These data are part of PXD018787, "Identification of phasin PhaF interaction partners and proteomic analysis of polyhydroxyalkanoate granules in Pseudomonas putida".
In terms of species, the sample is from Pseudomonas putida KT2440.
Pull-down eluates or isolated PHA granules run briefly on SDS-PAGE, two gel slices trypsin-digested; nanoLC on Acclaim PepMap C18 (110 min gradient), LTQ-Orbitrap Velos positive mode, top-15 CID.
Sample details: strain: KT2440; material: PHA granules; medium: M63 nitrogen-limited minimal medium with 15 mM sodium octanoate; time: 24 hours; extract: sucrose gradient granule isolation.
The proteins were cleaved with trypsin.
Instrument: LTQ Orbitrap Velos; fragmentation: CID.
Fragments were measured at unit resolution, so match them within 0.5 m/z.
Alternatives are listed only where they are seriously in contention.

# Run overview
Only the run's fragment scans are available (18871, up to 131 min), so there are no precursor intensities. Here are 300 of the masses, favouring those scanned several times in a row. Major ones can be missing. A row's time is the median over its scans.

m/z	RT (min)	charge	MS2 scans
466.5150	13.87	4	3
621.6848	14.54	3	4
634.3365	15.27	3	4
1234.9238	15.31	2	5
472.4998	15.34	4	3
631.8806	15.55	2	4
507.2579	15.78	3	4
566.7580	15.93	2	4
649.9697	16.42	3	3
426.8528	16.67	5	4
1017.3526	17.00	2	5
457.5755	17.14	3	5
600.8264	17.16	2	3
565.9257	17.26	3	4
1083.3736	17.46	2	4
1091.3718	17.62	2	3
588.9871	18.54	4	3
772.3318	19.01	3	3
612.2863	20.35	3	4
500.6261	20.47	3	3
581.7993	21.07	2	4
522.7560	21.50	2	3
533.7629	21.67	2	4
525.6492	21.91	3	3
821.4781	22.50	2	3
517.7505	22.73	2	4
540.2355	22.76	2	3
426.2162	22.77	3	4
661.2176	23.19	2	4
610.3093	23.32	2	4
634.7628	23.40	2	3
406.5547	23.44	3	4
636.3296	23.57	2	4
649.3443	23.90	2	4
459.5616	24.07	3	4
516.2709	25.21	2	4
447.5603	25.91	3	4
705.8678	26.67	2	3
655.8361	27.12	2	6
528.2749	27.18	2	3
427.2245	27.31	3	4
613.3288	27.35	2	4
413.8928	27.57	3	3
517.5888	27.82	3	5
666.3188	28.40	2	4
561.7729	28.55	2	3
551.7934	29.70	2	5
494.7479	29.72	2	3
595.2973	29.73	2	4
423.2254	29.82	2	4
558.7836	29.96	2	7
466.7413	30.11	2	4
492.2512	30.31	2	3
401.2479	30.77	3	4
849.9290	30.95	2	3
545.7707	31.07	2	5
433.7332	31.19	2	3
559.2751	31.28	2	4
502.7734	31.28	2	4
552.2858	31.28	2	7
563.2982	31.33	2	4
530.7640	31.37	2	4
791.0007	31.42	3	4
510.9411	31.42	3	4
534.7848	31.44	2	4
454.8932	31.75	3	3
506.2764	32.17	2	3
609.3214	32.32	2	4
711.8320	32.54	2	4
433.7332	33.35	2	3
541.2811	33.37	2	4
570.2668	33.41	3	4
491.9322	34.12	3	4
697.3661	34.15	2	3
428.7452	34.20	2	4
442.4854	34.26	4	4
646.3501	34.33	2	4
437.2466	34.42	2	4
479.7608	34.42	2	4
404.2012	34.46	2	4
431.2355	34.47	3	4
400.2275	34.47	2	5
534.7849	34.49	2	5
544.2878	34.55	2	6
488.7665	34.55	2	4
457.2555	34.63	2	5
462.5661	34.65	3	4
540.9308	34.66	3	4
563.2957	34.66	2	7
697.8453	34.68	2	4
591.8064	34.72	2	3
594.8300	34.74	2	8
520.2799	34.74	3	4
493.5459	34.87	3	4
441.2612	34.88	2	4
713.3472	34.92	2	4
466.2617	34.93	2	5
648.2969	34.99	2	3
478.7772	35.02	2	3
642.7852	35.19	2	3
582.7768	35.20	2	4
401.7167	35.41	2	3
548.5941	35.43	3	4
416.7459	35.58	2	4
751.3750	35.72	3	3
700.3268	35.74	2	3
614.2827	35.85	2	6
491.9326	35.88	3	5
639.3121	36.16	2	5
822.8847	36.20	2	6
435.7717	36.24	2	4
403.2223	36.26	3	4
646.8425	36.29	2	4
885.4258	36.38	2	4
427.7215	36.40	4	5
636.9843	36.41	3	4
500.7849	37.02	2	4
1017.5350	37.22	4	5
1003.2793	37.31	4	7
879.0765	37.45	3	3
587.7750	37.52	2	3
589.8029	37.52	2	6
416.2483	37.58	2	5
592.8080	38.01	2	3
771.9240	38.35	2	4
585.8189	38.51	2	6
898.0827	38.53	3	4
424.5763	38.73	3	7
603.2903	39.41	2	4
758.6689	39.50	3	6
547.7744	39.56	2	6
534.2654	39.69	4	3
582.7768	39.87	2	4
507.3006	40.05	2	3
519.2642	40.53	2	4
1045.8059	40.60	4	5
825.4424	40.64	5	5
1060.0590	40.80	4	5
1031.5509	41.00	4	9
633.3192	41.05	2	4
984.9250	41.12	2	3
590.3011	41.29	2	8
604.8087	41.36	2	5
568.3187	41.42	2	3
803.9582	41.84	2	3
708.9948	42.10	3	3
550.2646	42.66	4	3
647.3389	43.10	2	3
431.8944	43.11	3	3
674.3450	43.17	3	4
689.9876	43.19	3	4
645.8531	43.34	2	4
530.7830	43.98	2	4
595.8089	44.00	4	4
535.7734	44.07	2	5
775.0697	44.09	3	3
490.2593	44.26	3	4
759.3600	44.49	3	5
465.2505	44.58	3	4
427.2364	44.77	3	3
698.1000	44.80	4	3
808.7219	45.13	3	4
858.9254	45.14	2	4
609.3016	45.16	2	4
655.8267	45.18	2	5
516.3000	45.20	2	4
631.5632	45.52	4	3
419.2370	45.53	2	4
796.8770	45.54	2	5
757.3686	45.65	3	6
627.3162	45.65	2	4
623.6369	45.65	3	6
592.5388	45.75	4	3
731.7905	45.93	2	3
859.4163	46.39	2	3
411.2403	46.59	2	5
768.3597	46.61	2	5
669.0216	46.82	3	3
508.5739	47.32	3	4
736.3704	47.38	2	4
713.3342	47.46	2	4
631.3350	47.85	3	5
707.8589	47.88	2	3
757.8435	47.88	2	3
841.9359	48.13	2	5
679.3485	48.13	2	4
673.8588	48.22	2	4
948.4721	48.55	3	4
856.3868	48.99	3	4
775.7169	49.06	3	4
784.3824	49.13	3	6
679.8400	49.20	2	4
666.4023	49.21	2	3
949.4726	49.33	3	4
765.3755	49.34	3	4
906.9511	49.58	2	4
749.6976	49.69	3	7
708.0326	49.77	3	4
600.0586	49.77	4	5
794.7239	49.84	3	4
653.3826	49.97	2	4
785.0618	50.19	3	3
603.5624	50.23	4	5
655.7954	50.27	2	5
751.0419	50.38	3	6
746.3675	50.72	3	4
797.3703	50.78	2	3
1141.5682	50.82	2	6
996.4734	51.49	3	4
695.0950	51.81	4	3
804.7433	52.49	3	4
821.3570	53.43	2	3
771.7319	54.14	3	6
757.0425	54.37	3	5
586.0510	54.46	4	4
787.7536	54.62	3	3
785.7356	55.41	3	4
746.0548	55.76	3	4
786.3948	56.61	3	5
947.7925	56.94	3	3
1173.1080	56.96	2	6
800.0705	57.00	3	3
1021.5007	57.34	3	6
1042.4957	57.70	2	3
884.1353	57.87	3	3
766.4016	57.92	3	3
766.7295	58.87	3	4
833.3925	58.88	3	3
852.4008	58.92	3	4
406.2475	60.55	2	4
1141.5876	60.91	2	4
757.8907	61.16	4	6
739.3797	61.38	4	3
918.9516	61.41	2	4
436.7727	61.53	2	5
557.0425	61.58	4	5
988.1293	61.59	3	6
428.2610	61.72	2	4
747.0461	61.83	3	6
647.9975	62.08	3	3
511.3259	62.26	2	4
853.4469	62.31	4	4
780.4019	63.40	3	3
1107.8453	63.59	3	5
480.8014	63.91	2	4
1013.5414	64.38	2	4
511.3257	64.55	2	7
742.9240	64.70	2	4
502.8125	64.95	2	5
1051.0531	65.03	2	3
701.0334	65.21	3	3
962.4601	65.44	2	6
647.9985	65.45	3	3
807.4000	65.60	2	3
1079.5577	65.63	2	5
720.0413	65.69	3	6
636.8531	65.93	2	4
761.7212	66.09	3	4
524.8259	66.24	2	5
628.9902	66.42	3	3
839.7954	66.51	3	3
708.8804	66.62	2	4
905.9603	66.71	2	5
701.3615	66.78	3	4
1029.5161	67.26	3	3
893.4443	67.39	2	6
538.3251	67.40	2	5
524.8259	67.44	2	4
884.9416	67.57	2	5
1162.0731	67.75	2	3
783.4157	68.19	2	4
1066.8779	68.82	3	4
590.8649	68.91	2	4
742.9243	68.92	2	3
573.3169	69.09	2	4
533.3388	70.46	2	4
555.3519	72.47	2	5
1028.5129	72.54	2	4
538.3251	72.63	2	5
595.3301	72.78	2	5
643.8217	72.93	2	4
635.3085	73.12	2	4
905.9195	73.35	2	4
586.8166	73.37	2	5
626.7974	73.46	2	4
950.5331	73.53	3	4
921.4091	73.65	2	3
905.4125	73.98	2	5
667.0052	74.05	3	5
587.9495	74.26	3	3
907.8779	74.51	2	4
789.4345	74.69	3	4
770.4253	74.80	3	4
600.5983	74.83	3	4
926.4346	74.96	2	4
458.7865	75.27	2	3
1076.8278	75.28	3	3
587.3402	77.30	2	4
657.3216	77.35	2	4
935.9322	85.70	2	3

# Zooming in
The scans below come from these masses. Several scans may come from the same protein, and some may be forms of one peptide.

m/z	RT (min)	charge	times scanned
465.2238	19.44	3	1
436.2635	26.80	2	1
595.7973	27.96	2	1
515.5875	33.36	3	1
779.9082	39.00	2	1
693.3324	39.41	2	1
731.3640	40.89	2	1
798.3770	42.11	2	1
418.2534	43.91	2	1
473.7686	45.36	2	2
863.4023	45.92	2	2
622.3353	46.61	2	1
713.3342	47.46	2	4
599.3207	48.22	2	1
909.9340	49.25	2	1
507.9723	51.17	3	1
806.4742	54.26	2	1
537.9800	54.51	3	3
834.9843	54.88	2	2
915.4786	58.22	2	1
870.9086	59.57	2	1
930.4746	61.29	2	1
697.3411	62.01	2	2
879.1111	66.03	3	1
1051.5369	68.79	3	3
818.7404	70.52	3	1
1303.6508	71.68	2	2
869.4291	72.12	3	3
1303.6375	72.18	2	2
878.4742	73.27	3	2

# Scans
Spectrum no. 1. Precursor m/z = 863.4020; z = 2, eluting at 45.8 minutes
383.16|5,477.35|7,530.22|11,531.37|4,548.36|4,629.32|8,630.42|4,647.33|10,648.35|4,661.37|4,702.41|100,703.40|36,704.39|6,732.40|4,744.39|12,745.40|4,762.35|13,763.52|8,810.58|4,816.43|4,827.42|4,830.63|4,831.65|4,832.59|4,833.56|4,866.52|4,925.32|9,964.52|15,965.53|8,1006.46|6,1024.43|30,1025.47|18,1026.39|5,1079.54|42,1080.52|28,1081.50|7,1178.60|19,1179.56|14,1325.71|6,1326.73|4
Candidate peptides:
- EAEAFVDVYPQSGGTR 0.90
Peak annotations:
383.16  b4-H2O
477.35  y5
530.22  b5-H2O
531.37  b5-H2O isotope
548.36  b5
629.32  b6-H2O
630.42  b6-H2O isotope
647.33  b6
648.35  b6 isotope
702.41  y7
703.40  y7 isotope
744.39  b7-H2O
745.40  b7-H2O isotope
762.35  b7
964.52  y9
965.53  y9 isotope
1006.46  b9-H2O
1024.43  b9
1025.47  b9 isotope
1079.54  y10
1080.52  y10 isotope
1178.60  y11
1179.56  y11 isotope
1325.71  y12
1326.73  y12 isotope

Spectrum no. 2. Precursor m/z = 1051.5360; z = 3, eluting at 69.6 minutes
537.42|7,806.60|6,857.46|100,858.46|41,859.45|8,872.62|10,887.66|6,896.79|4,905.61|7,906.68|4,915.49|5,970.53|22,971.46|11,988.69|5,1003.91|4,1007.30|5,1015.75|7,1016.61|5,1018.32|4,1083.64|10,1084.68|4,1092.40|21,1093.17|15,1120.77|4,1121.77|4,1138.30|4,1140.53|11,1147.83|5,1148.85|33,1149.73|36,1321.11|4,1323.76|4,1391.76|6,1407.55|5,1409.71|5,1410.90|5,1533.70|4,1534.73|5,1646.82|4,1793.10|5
Candidate peptides:
- (+57.02)-LGIPVIGVVDTNSSPEGVDYIIPGNDDAIR 0.30
Peak annotations:
537.42  b5
806.60  b8
857.46  y8
858.46  y8 isotope
872.62  y16^2+
896.79  b18^2+
905.61  b9
906.68  b9 isotope
970.53  y9
971.46  y9 isotope
1083.64  y10
1084.68  y10 isotope
1092.40  b21^2+
1121.77  b11
1148.85  b22^2+
1391.76  b14-H2O
1409.71  b14
1410.90  b14 isotope
1646.82  y15

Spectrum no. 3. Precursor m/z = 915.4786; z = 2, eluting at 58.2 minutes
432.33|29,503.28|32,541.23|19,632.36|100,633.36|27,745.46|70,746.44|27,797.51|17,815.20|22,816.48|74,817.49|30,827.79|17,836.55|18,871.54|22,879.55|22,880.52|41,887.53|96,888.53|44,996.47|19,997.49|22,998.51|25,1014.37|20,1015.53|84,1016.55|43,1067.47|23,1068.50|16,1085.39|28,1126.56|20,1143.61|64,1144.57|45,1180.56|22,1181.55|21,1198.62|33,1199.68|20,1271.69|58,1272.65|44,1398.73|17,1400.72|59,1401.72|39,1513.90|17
Candidate peptides:
- SAGTLEQQQAAIEAWVK 0.90
Peak annotations:
432.33  y3
503.28  y4
541.23  b6-H2O
632.36  y5
633.36  y5 isotope
745.46  y6
746.44  y6 isotope
797.51  b8-H2O
816.48  y7
817.49  y7 isotope
836.55  y15^2+
887.53  y8
888.53  y8 isotope
996.47  b10-H2O
997.49  b10-NH3
998.51  y9-NH3
1014.37  b10
1015.53  y9
1016.55  y9 isotope
1067.47  b11-H2O
1085.39  b11
1126.56  y10-NH3
1143.61  y10
1144.57  y10 isotope
1180.56  b12-H2O
1198.62  b12
1199.68  b12 isotope
1271.69  y11
1272.65  y11 isotope
1398.73  b14
1400.72  y12
1401.72  y12 isotope
1513.90  y13

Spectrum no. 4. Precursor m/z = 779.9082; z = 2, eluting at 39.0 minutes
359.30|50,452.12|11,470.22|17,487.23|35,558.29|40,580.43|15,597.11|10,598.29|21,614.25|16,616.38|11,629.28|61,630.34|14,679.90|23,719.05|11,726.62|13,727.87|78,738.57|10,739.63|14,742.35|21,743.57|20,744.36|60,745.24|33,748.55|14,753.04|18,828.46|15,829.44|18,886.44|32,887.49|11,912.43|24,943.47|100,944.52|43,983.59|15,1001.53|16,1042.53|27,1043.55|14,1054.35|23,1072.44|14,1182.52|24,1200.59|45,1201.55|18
Candidate peptides:
- SLQSTVGGSIAAQPSR 0.99
Peak annotations:
359.30  y3
470.22  y4-NH3
487.23  y4
558.29  y5
598.29  b6-H2O
616.38  b6
629.28  y6
630.34  y6 isotope
679.90  y14^2+
742.35  y7
829.44  y8
886.44  y9
887.49  y9 isotope
912.43  b10-H2O
943.47  y10
944.52  y10 isotope
1001.53  b11
1042.53  y11
1043.55  y11 isotope
1072.44  b12
1182.52  b13-H2O
1200.59  b13
1201.55  b13 isotope

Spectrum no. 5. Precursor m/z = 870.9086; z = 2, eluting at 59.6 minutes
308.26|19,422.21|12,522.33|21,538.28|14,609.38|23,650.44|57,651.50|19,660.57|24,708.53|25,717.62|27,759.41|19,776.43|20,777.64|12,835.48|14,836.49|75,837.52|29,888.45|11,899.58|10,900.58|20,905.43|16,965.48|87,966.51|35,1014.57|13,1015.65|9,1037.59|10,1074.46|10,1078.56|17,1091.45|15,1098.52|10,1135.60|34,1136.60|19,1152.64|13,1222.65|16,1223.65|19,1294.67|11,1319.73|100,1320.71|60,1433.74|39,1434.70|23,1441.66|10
Candidate peptides:
- FC(+57.02)NPSGLEWGAYLAR 0.99
Peak annotations:
308.26  b2
422.21  b3
522.33  y4
650.44  y6
651.50  y6 isotope
660.57  y12^2+
708.53  y13-H2O^2+
717.62  y13^2+
759.41  b7-NH3
776.43  b7
836.49  y7
837.52  y7 isotope
888.45  b8-NH3
905.43  b8
965.48  y8
966.51  y8 isotope
1074.46  b9-NH3
1078.56  y9
1091.45  b9
1135.60  y10
1136.60  y10 isotope
1222.65  y11
1319.73  y12
1320.71  y12 isotope
1433.74  y13
1434.70  y13 isotope

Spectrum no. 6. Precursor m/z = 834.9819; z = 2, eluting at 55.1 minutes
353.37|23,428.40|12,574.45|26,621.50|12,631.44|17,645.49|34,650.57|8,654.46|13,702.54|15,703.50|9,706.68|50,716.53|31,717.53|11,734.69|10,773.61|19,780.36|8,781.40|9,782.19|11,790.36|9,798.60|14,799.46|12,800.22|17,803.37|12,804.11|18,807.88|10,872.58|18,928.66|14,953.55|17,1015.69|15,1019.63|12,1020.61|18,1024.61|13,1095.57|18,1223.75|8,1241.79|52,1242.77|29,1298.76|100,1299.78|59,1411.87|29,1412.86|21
Candidate peptides:
- (+57.02)-VTIGPESIVAAGAVVTK 0.35
Peak annotations:
353.37  b3-H2O
428.40  b4 or y4-H2O
574.45  y6
621.50  y13^2+
645.49  y7
654.46  b6
706.68  y15^2+
716.53  y8
717.53  y8 isotope
798.60  y9-NH3
928.66  y10
953.55  b9
1015.69  y11
1024.61  b10
1095.57  b11
1241.79  y13
1242.77  y13 isotope
1298.76  y14
1299.78  y14 isotope
1411.87  y15
1412.86  y15 isotope

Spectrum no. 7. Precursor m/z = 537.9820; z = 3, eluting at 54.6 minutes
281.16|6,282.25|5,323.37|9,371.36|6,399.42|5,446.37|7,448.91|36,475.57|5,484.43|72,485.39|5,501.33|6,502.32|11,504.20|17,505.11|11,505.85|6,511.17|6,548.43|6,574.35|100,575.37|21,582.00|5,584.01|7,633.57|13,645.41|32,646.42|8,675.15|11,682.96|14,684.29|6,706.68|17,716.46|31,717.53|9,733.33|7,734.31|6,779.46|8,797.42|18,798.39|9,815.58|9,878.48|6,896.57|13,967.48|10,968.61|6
Candidate peptides:
- VTIGPESIVAAGAVVTK 0.99
Peak annotations:
323.37  y7^2+
371.36  b4
446.37  y4
448.91  b9^2+
484.43  b10^2+
548.43  b12^2+
574.35  y6
575.37  y6 isotope
584.01  b13^2+
633.57  b14^2+
645.41  y7
646.42  y7 isotope
682.96  b15^2+
684.29  b7
706.68  y15^2+
716.46  y8
717.53  y8 isotope
779.46  b8-H2O
797.42  b8
798.39  b8 isotope
815.58  y9
878.48  b9-H2O
896.57  b9
967.48  b10
968.61  b10 isotope

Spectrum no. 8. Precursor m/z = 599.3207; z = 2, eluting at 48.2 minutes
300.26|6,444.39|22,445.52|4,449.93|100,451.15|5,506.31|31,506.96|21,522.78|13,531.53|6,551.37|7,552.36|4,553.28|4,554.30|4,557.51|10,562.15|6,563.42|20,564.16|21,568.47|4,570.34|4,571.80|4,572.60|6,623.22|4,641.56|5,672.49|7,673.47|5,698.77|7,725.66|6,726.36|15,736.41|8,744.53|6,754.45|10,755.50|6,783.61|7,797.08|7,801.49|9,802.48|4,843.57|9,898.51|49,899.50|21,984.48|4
Candidate peptides:
- ADLPEDLPSLK 0.99
Peak annotations:
300.26  b3
444.39  y4
445.52  y4 isotope
449.93  y8^2+
506.31  y9^2+
557.51  y5
564.16  y10^2+
672.49  y6
726.36  a7
736.41  b7-H2O
754.45  b7
755.50  b7 isotope
801.49  y7
802.48  y7 isotope
898.51  y8
899.50  y8 isotope

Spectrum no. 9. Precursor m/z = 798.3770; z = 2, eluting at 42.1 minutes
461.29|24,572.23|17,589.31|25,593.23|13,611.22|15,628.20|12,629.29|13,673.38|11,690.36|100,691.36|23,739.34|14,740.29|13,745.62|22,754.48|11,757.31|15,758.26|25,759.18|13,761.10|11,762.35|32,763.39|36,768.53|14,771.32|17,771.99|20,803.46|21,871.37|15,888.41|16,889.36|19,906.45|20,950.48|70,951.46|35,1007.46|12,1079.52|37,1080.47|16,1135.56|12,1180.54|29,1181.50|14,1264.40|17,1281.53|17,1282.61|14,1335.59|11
Candidate peptides:
- ANETTEFLTQEANK 0.99
Peak annotations:
461.29  y4
572.23  y5-NH3
589.31  y5
628.20  b6-H2O
629.29  b6-NH3
673.38  y6-NH3
690.36  y6
691.36  y6 isotope
803.46  y7
888.41  b8-H2O
889.36  b8-NH3
906.45  b8
950.48  y8
951.46  y8 isotope
1007.46  b9
1079.52  y9
1080.47  y9 isotope
1135.56  b10
1180.54  y10
1181.50  y10 isotope
1281.53  y11
1282.61  y11 isotope
1335.59  b12

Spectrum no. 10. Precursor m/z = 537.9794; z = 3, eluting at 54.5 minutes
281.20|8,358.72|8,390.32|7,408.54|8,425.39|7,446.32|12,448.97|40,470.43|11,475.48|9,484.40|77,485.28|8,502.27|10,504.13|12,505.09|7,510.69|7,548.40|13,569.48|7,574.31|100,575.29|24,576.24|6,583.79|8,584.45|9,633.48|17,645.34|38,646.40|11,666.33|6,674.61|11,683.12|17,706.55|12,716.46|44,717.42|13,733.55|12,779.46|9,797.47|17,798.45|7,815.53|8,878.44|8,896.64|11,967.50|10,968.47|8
Same precursor as scan 7 and at about the same time. Shared peaks include scan 7's b14^2+, b15^2+, y4, y6, y7, y8, y9 and y15^2+.
Candidate peptides:
- VTIGPESIVAAGAVVTK 0.90
Peak annotations:
358.72  y8^2+
390.32  b8-H2O^2+
408.54  y9^2+
446.32  y4
448.97  b9^2+
475.48  b10-H2O^2+
484.40  b10^2+
548.40  b12^2+
574.31  y6
575.29  y6 isotope
583.79  b13^2+
633.48  b14^2+
645.34  y7
646.40  y7 isotope
666.33  b7-H2O
683.12  b15^2+
706.55  y15^2+
716.46  y8
717.42  y8 isotope
733.55  b16^2+
779.46  b8-H2O
797.47  b8
798.45  b8 isotope
815.53  y9
878.44  b9-H2O
896.64  b9
967.50  b10
968.47  b10 isotope

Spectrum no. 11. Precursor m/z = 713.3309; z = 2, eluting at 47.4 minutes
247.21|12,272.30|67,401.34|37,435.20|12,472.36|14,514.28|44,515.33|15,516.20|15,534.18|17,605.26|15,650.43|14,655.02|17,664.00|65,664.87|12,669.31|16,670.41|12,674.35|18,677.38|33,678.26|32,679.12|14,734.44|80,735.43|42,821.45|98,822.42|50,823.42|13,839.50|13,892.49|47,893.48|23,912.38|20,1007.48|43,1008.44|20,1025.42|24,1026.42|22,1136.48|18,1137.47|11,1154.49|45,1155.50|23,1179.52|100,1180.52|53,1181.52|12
Candidate peptides:
- VFGDDASGYLEPR 0.99
Peak annotations:
247.21  b2
272.30  y2
401.34  y3
514.28  y4
515.33  y4 isotope
516.20  b5-H2O
534.18  b5
605.26  b6
655.02  y12-H2O^2+
664.00  y12^2+
674.35  b7-H2O
677.38  y5
734.44  y6
735.43  y6 isotope
821.45  y7
822.42  y7 isotope
892.49  y8
893.48  y8 isotope
912.38  b9
1007.48  y9
1008.44  y9 isotope
1025.42  b10
1136.48  b11-H2O
1137.47  b11-H2O isotope
1154.49  b11
1155.50  b11 isotope
1179.52  y11
1180.52  y11 isotope

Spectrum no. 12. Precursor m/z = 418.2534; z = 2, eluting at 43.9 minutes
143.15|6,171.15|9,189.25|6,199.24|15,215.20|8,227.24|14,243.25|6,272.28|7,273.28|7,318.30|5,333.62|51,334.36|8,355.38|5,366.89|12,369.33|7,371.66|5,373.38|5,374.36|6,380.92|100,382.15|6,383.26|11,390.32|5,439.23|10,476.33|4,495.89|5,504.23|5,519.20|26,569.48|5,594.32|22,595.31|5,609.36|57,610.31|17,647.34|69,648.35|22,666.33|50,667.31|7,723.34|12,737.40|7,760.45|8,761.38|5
Candidate peptides: no peptide assigned

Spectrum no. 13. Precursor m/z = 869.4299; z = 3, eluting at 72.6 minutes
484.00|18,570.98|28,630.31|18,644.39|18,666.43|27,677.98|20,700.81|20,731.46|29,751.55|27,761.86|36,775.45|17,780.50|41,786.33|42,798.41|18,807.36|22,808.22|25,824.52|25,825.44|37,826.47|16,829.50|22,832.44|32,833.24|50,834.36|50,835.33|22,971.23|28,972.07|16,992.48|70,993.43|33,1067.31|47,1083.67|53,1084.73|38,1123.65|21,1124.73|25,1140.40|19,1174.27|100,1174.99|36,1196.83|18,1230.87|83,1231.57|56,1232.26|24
Candidate peptides:
- DVPPGTVYGGNPAEFIC(+57.02)TTEQLIK 0.90
Peak annotations:
630.31  y5
666.43  b7
677.98  b14^2+
731.46  y6
751.55  b15^2+
775.45  y13^2+
808.22  b16^2+
829.50  b8
832.44  y7
971.23  y17^2+
992.48  y8
993.43  y8 isotope
1174.27  b22^2+
1196.83  y22^2+
1230.87  b23^2+

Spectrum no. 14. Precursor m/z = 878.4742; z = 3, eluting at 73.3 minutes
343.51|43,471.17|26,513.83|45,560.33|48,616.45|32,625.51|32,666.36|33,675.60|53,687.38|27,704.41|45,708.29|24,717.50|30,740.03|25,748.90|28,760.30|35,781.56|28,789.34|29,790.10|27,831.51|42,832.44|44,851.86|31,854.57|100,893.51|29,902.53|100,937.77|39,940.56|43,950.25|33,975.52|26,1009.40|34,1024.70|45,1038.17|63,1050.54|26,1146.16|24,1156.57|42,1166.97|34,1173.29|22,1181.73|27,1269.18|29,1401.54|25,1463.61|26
Candidate peptides:
- DFIALAEAPEVAGPEVGLPLTLSAPR 0.90
Peak annotations:
560.33  b5
675.60  y13^2+
760.30  b7
789.34  y16^2+
831.51  b8
854.57  y8
937.77  y19^2+
1024.70  y10
1146.16  b23^2+
1156.57  b11
1181.73  b24^2+

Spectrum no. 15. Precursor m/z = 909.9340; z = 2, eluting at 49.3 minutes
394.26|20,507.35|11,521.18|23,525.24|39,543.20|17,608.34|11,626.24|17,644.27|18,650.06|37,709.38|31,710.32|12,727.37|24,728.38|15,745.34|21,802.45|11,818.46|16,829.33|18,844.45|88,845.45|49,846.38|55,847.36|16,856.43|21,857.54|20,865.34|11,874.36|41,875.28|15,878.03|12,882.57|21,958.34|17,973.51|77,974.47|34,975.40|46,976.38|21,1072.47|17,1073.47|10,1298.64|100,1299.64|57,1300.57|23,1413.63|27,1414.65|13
Candidate peptides:
- NGAYDPEVEPLLM(+15.99)AQR 0.90
Peak annotations:
521.18  b5 or y4
650.06  y11^2+
829.33  b8-NH3
844.45  y7
845.45  y7 isotope
846.38  b8
847.36  b8 isotope
958.34  b9-NH3
973.51  y8
974.47  y8 isotope
975.40  b9
976.38  b9 isotope
1072.47  b10
1073.47  b10 isotope
1298.64  y11
1299.64  y11 isotope
1413.63  y12
1414.65  y12 isotope

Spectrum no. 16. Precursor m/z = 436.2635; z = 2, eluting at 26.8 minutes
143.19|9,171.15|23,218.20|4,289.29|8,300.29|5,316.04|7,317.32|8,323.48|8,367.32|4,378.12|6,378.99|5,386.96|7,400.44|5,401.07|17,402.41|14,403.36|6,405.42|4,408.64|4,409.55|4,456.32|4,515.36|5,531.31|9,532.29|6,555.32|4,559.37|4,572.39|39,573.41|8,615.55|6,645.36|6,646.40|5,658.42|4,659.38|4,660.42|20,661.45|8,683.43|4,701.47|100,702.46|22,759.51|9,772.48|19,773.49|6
Candidate peptides:
- VAEGVVVAK 0.99
Peak annotations:
143.19  a2
171.15  b2
218.20  y2
317.32  y3
386.96  y8^2+
456.32  b5
515.36  y5
555.32  b6
572.39  y6
573.41  y6 isotope
683.43  y7-H2O
701.47  y7
702.46  y7 isotope
772.48  y8
773.49  y8 isotope

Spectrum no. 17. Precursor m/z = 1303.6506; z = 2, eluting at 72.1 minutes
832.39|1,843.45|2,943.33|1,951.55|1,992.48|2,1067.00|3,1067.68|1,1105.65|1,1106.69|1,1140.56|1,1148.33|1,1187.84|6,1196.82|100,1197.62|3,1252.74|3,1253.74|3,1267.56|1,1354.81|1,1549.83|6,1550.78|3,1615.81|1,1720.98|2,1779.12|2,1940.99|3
Candidate peptides:
- DVPPGTVYGGNPAEFIC(+57.02)TTEQLIK 0.90
Peak annotations:
992.48  y8
1105.65  y9
1106.69  y9 isotope
1187.84  y22-H2O^2+
1196.82  y22^2+
1252.74  y10
1253.74  y10 isotope
1549.83  y13
1550.78  y13 isotope
1940.99  y17

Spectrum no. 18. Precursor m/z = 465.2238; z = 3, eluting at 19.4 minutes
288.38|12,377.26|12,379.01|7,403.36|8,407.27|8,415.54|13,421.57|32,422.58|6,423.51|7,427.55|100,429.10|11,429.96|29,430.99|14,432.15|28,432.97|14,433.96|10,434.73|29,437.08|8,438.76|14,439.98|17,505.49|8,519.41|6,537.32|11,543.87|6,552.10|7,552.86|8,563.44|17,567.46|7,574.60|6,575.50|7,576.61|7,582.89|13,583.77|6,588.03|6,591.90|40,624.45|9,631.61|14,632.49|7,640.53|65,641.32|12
Candidate peptides:
- NPGDKESEDKFK 0.99
Peak annotations:
377.26  y6^2+
427.55  y11^3+
429.10  b8^2+
537.32  y4
563.44  y9^2+
591.90  y10^2+
624.45  b11^2+
640.53  y11^2+

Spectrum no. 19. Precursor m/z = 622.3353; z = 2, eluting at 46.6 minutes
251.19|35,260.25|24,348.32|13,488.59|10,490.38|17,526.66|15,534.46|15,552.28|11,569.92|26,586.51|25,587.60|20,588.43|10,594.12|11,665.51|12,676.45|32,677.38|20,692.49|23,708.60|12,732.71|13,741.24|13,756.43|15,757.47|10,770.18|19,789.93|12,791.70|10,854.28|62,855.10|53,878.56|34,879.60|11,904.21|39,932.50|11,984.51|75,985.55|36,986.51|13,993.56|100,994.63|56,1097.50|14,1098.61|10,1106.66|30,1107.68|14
Candidate peptides:
- HLDSVGFIDIK 0.99
Peak annotations:
251.19  b2
260.25  y2
348.32  b3-H2O
552.28  b5
692.49  y6
756.43  b7
878.56  y8
879.60  y8 isotope
984.51  b9
985.55  b9 isotope
993.56  y9
994.63  y9 isotope
1097.50  b10
1098.61  b10 isotope
1106.66  y10
1107.68  y10 isotope

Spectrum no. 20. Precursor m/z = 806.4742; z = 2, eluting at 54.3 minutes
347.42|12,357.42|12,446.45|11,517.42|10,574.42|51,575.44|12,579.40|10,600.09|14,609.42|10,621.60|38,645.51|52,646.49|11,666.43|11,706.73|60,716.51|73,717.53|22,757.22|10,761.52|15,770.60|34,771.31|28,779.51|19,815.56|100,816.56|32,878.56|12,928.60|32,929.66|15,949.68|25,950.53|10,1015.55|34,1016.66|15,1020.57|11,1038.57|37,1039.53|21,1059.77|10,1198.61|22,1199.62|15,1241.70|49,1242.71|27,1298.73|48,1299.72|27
Same neutral mass as scan 7, in a different charge state and at about the same time. Shared peaks include scan 7's y4, y6, y7, y8, y9 and y15^2+.
Candidate peptides:
- VTIGPESIVAAGAVVTK 0.90
Peak annotations:
347.42  y3
446.45  y4
517.42  y5
574.42  y6
575.44  y6 isotope
579.40  b6-H2O
621.60  y13^2+
645.51  y7
646.49  y7 isotope
666.43  b7-H2O
706.73  y15^2+
716.51  y8
717.53  y8 isotope
757.22  y16^2+
779.51  b8-H2O
815.56  y9
816.56  y9 isotope
878.56  b9-H2O
928.60  y10
929.66  y10 isotope
1015.55  y11
1016.66  y11 isotope
1020.57  b11-H2O
1038.57  b11
1039.53  b11 isotope
1241.70  y13
1242.71  y13 isotope
1298.73  y14
1299.72  y14 isotope

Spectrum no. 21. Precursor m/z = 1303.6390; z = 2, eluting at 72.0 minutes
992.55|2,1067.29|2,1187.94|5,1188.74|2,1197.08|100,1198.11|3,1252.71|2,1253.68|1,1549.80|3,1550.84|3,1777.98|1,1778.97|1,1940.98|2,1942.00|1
Same precursor as scan 17 and at about the same time. Shared peaks include scan 17's y8, y10, y13, y17 and y22^2+.
Candidate peptides:
- DVPPGTVYGGNPAEFIC(+57.02)TTEQLIK 0.90
Peak annotations:
992.55  y8
1197.08  y22^2+
1252.71  y10
1253.68  y10 isotope
1549.80  y13
1550.84  y13 isotope
1940.98  y17
1942.00  y17 isotope

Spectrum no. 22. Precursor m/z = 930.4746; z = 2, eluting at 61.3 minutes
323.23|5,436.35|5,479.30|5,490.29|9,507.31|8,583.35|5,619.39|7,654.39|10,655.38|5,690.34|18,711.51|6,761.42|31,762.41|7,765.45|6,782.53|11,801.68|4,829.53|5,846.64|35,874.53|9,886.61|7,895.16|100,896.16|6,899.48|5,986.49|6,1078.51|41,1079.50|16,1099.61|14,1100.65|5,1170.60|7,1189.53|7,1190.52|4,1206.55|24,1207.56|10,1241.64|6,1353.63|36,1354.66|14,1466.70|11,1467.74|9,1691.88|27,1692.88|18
Candidate peptides:
- APPQLFQFGLAAEDEAR 0.90
Peak annotations:
479.30  a5
490.29  y4 or b5-NH3
507.31  b5
619.39  y5
654.39  b6
655.38  b6 isotope
690.34  y6
761.42  y7
762.41  y7 isotope
765.45  b7-NH3
782.53  b7
846.64  y15^2+
874.53  y8
895.16  y16^2+
986.49  b9
1078.51  y10
1079.50  y10 isotope
1099.61  b10
1100.65  b10 isotope
1170.60  b11
1189.53  y11-NH3
1190.52  y11-NH3 isotope
1206.55  y11
1207.56  y11 isotope
1241.64  b12
1353.63  y12
1354.66  y12 isotope
1466.70  y13
1691.88  y15
1692.88  y15 isotope

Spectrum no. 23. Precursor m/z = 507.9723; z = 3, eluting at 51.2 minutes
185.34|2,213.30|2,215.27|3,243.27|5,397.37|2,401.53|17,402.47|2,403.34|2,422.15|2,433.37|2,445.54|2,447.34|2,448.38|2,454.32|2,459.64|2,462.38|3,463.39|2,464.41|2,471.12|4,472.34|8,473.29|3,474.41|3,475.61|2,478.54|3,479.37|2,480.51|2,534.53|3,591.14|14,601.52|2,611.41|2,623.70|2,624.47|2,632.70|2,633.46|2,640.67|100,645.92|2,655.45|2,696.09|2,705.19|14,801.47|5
Candidate peptides:
- IEVLRPLGAVEGLR 0.99
Peak annotations:
215.27  a2
243.27  b2
474.41  y4
534.53  y10^2+
591.14  y11^2+
640.67  y12^2+
705.19  y13^2+

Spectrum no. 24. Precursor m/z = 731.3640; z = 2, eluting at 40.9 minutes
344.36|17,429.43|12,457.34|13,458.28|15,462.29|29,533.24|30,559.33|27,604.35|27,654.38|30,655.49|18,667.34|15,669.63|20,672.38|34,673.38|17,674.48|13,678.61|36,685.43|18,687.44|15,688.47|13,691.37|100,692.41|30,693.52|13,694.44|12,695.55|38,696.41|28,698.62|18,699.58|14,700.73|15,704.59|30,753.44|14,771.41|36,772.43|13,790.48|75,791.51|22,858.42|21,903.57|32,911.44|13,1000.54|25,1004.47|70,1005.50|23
Candidate peptides:
- DEGGVTLVSAAGTER 0.90
Peak annotations:
458.28  b5
462.29  y4
533.24  y5
559.33  b6
604.35  y6
654.38  b7-H2O
672.38  b7
691.37  y7
692.41  y7 isotope
753.44  b8-H2O
771.41  b8
790.48  y8
791.51  y8 isotope
858.42  b9
903.57  y9
911.44  b10-H2O
1000.54  b11
1004.47  y10
1005.50  y10 isotope

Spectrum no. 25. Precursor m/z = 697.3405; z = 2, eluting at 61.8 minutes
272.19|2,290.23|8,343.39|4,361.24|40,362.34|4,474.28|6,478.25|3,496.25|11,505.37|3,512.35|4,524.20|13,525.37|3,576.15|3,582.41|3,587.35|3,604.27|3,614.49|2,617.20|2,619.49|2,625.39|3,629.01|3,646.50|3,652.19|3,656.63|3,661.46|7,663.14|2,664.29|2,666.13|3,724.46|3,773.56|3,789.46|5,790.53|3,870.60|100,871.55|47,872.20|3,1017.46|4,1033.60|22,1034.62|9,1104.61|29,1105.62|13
Candidate peptides:
- C(+57.02)EAYPWIDLVK 0.99
Peak annotations:
272.19  b2-H2O
290.23  b2
361.24  b3
362.34  b3 isotope
474.28  y4
496.25  a4
524.20  b4
525.37  b4 isotope
587.35  y5
604.27  b5-NH3
773.56  y6
789.46  b6-H2O
790.53  b6-H2O isotope
870.60  y7
871.55  y7 isotope
1017.46  b8-H2O
1033.60  y8
1034.62  y8 isotope
1104.61  y9
1105.62  y9 isotope

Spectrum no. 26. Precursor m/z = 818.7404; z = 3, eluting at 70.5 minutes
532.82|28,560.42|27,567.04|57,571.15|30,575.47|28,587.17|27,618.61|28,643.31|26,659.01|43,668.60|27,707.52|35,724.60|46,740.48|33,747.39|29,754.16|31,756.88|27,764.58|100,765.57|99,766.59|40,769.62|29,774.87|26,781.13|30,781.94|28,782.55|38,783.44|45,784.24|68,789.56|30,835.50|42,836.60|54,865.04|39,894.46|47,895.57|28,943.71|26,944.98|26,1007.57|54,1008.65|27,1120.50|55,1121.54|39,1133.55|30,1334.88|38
Candidate peptides:
- ALFEAYQALIDSPEAAGFDVAQK 0.90
Peak annotations:
560.42  y5
567.04  y11^2+
618.61  b11^2+
707.52  y6
724.60  y14^2+
747.39  y7-NH3
764.58  y7
774.87  b14^2+
781.13  y15^2+
835.50  y8
894.46  b8
895.57  b8 isotope
1007.57  b9
1008.65  b9 isotope
1120.50  b10
1121.54  b10 isotope
1334.88  y13

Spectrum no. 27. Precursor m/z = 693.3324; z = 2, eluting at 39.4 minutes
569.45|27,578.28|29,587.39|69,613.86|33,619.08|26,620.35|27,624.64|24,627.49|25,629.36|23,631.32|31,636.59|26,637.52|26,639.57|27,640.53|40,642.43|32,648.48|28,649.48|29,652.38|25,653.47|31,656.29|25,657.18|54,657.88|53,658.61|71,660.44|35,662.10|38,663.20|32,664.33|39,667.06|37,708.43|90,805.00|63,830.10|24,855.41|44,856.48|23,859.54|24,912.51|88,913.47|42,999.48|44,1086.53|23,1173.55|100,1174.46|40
Candidate peptides:
- LVSSSGFGDEM(+15.99)IK 0.99
Peak annotations:
578.28  y11-H2O^2+
587.39  y11^2+
708.43  y6
855.41  y7
856.48  y7 isotope
912.51  y8
913.47  y8 isotope
999.48  y9
1086.53  y10
1173.55  y11
1174.46  y11 isotope

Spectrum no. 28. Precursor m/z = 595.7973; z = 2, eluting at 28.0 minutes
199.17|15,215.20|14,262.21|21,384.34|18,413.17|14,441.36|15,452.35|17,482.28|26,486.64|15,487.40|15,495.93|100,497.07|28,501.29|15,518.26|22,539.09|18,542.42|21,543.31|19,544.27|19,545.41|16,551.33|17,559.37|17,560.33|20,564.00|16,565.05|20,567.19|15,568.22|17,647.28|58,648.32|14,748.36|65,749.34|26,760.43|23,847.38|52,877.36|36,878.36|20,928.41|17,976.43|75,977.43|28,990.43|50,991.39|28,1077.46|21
Candidate peptides:
- ITESLEQENK 0.99
Peak annotations:
215.20  b2
413.17  b4-H2O
501.29  y4-NH3
518.26  y4
544.27  b5
647.28  y5
648.32  y5 isotope
760.43  y6
847.38  y7
976.43  y8
977.43  y8 isotope
1077.46  y9

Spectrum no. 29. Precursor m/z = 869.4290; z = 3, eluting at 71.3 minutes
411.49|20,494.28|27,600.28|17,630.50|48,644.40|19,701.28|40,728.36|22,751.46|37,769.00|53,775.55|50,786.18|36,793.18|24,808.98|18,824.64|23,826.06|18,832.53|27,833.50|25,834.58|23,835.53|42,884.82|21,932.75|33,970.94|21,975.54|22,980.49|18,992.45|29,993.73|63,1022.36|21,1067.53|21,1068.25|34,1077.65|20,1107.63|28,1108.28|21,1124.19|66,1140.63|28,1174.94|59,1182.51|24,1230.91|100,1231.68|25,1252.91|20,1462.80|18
The same precursor as scan 13. The peaks in common include that scan's b15^2+, b23^2+, y5, y7, y8, y13^2+ and y17^2+.
Candidate peptides:
- DVPPGTVYGGNPAEFIC(+57.02)TTEQLIK 0.90
Peak annotations:
630.50  y5
751.46  b15^2+
775.55  y13^2+
832.53  y7
970.94  y17^2+
975.54  y8-NH3
992.45  y8
1230.91  b23^2+
1252.91  y10

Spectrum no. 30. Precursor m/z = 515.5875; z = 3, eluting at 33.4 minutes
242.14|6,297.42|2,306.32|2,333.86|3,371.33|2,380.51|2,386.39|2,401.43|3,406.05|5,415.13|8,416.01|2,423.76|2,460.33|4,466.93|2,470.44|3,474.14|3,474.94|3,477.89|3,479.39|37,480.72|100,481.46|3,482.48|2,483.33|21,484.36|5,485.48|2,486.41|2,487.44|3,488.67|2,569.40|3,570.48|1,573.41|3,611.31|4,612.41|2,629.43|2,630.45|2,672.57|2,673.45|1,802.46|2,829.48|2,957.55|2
Candidate peptides: unassigned

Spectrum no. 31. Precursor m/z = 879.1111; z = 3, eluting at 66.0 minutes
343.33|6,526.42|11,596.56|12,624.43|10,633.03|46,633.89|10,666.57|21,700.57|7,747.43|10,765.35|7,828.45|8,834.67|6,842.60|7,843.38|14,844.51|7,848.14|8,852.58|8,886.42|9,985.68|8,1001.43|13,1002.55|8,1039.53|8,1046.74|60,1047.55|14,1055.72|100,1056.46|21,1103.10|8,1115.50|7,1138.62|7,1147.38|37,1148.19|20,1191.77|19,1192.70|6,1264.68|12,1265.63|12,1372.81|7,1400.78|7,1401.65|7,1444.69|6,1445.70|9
Candidate peptides:
- ELVAIPTFNVEGTPQYENPEFLK 0.90
Peak annotations:
526.42  b5
633.03  y10^2+
747.43  y6
985.68  b9
1039.53  y8
1046.74  y18-H2O^2+
1055.72  y18^2+
1103.10  y19-H2O^2+
1138.62  y20-H2O^2+
1147.38  y20^2+
1264.68  y10

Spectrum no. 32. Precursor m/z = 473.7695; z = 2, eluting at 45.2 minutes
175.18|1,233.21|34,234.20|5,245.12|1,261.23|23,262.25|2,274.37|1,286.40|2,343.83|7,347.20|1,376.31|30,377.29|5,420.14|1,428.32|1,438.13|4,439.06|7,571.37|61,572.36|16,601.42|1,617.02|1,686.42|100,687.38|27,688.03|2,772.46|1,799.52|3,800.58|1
Candidate peptides:
- FLDPSLVR 0.99
Peak annotations:
175.18  y1
233.21  a2
261.23  b2
343.83  y6^2+
376.31  b3
377.29  b3 isotope
571.37  y5
572.36  y5 isotope
686.42  y6
687.38  y6 isotope
772.46  b7
799.52  y7
800.58  y7 isotope

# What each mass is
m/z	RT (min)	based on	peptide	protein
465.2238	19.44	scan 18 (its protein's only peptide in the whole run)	NPGDKESEDKFK	dnaJ (rests on one peptide)
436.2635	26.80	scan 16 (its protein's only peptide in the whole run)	VAEGVVVAK	Permease of the drug/metabolite transporter (DMT) superfamily (Q88E64) (rests on one peptide)
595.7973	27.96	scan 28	ITESLEQENK	Exopolysaccharide transport protein (Q88I74)
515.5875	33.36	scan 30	unlabelled	-
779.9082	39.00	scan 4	SLQSTVGGSIAAQPSR	Lipoprotein (Q88N87)
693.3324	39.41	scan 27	LVSSSGFGDEM(+15.99)IK	icd
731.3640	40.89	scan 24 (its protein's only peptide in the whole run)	DEGGVTLVSAAGTER	Amine oxidase domain-containing protein (Q88JB3) (rests on one peptide)
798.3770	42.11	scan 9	ANETTEFLTQEANK	Exopolysaccharide transport protein (Q88I74)
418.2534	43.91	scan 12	unlabelled	-
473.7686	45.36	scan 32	FLDPSLVR	Transferase (Q88I67)
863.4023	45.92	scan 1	EAEAFVDVYPQSGGTR	Lipoprotein (A0A140FWK0)
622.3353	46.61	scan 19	HLDSVGFIDIK	Transferase (Q88I67)
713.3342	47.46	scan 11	VFGDDASGYLEPR	Lipoprotein (A0A140FWK0)
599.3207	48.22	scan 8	ADLPEDLPSLK	Exopolysaccharide transport protein (Q88I74)
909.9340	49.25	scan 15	NGAYDPEVEPLLM(+15.99)AQR	Transferase (Q88I67)
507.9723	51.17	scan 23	IEVLRPLGAVEGLR	MaoC domain protein (Q88QB4)
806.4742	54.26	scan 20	VTIGPESIVAAGAVVTK	Transferase (Q88I67)
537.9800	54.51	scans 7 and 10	VTIGPESIVAAGAVVTK	Transferase (Q88I67)
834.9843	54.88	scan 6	(+57.02)-VTIGPESIVAAGAVVTK (only a guess)	Transferase (Q88I67), if the peptide is right
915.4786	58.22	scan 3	SAGTLEQQQAAIEAWVK	Lipoprotein (Q88N87)
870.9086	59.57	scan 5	FC(+57.02)NPSGLEWGAYLAR	Transferase (Q88I67)
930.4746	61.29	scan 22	APPQLFQFGLAAEDEAR	Lipoprotein (Q88N87)
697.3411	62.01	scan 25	C(+57.02)EAYPWIDLVK	Transferase (Q88I67)
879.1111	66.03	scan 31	ELVAIPTFNVEGTPQYENPEFLK	Dipeptidase (Q88RC9)
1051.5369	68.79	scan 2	(+57.02)-LGIPVIGVVDTNSSPEGVDYIIPGNDDAIR (only a guess)	rpsB, if the peptide is right
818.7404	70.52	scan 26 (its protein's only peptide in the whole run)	ALFEAYQALIDSPEAAGFDVAQK	prlC (rests on one peptide)
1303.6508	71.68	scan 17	DVPPGTVYGGNPAEFIC(+57.02)TTEQLIK	Transferase (Q88I67)
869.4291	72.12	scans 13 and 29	DVPPGTVYGGNPAEFIC(+57.02)TTEQLIK	Transferase (Q88I67)
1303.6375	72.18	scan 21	DVPPGTVYGGNPAEFIC(+57.02)TTEQLIK	Transferase (Q88I67)
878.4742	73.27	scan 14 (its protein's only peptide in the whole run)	DFIALAEAPEVAGPEVGLPLTLSAPR	Paraquat-inducible protein B (Q88Q96) (rests on one peptide)

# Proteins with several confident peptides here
- Scans 1 and 11: 2 peptides of Lipoprotein (PP_5648, A0A140FWK0). These scans cover residues 55-67 and 78-93 of its 116 residues.
- Scans 3, 4 and 22: 3 peptides of Lipoprotein (PP_1325, Q88N87). These scans cover residues 208-224, 351-367 and 440-455 of its 605 residues.
- Scans 5, 7, 10, 13, 15, 17, 19, 20, 21, 25, 29 and 32: 7 peptides of Transferase (PP_3134, Q88I67). These scans cover residues 55-69, 88-95, 124-134, 149-189, 195-205 and 208-223 of its 231 residues. Scan 6 may belong here too.
- Scans 8, 9 and 28: 3 peptides of Exopolysaccharide transport protein (PP_3127, Q88I74). These scans cover residues 170-183, 265-275 and 390-399 of its 512 residues.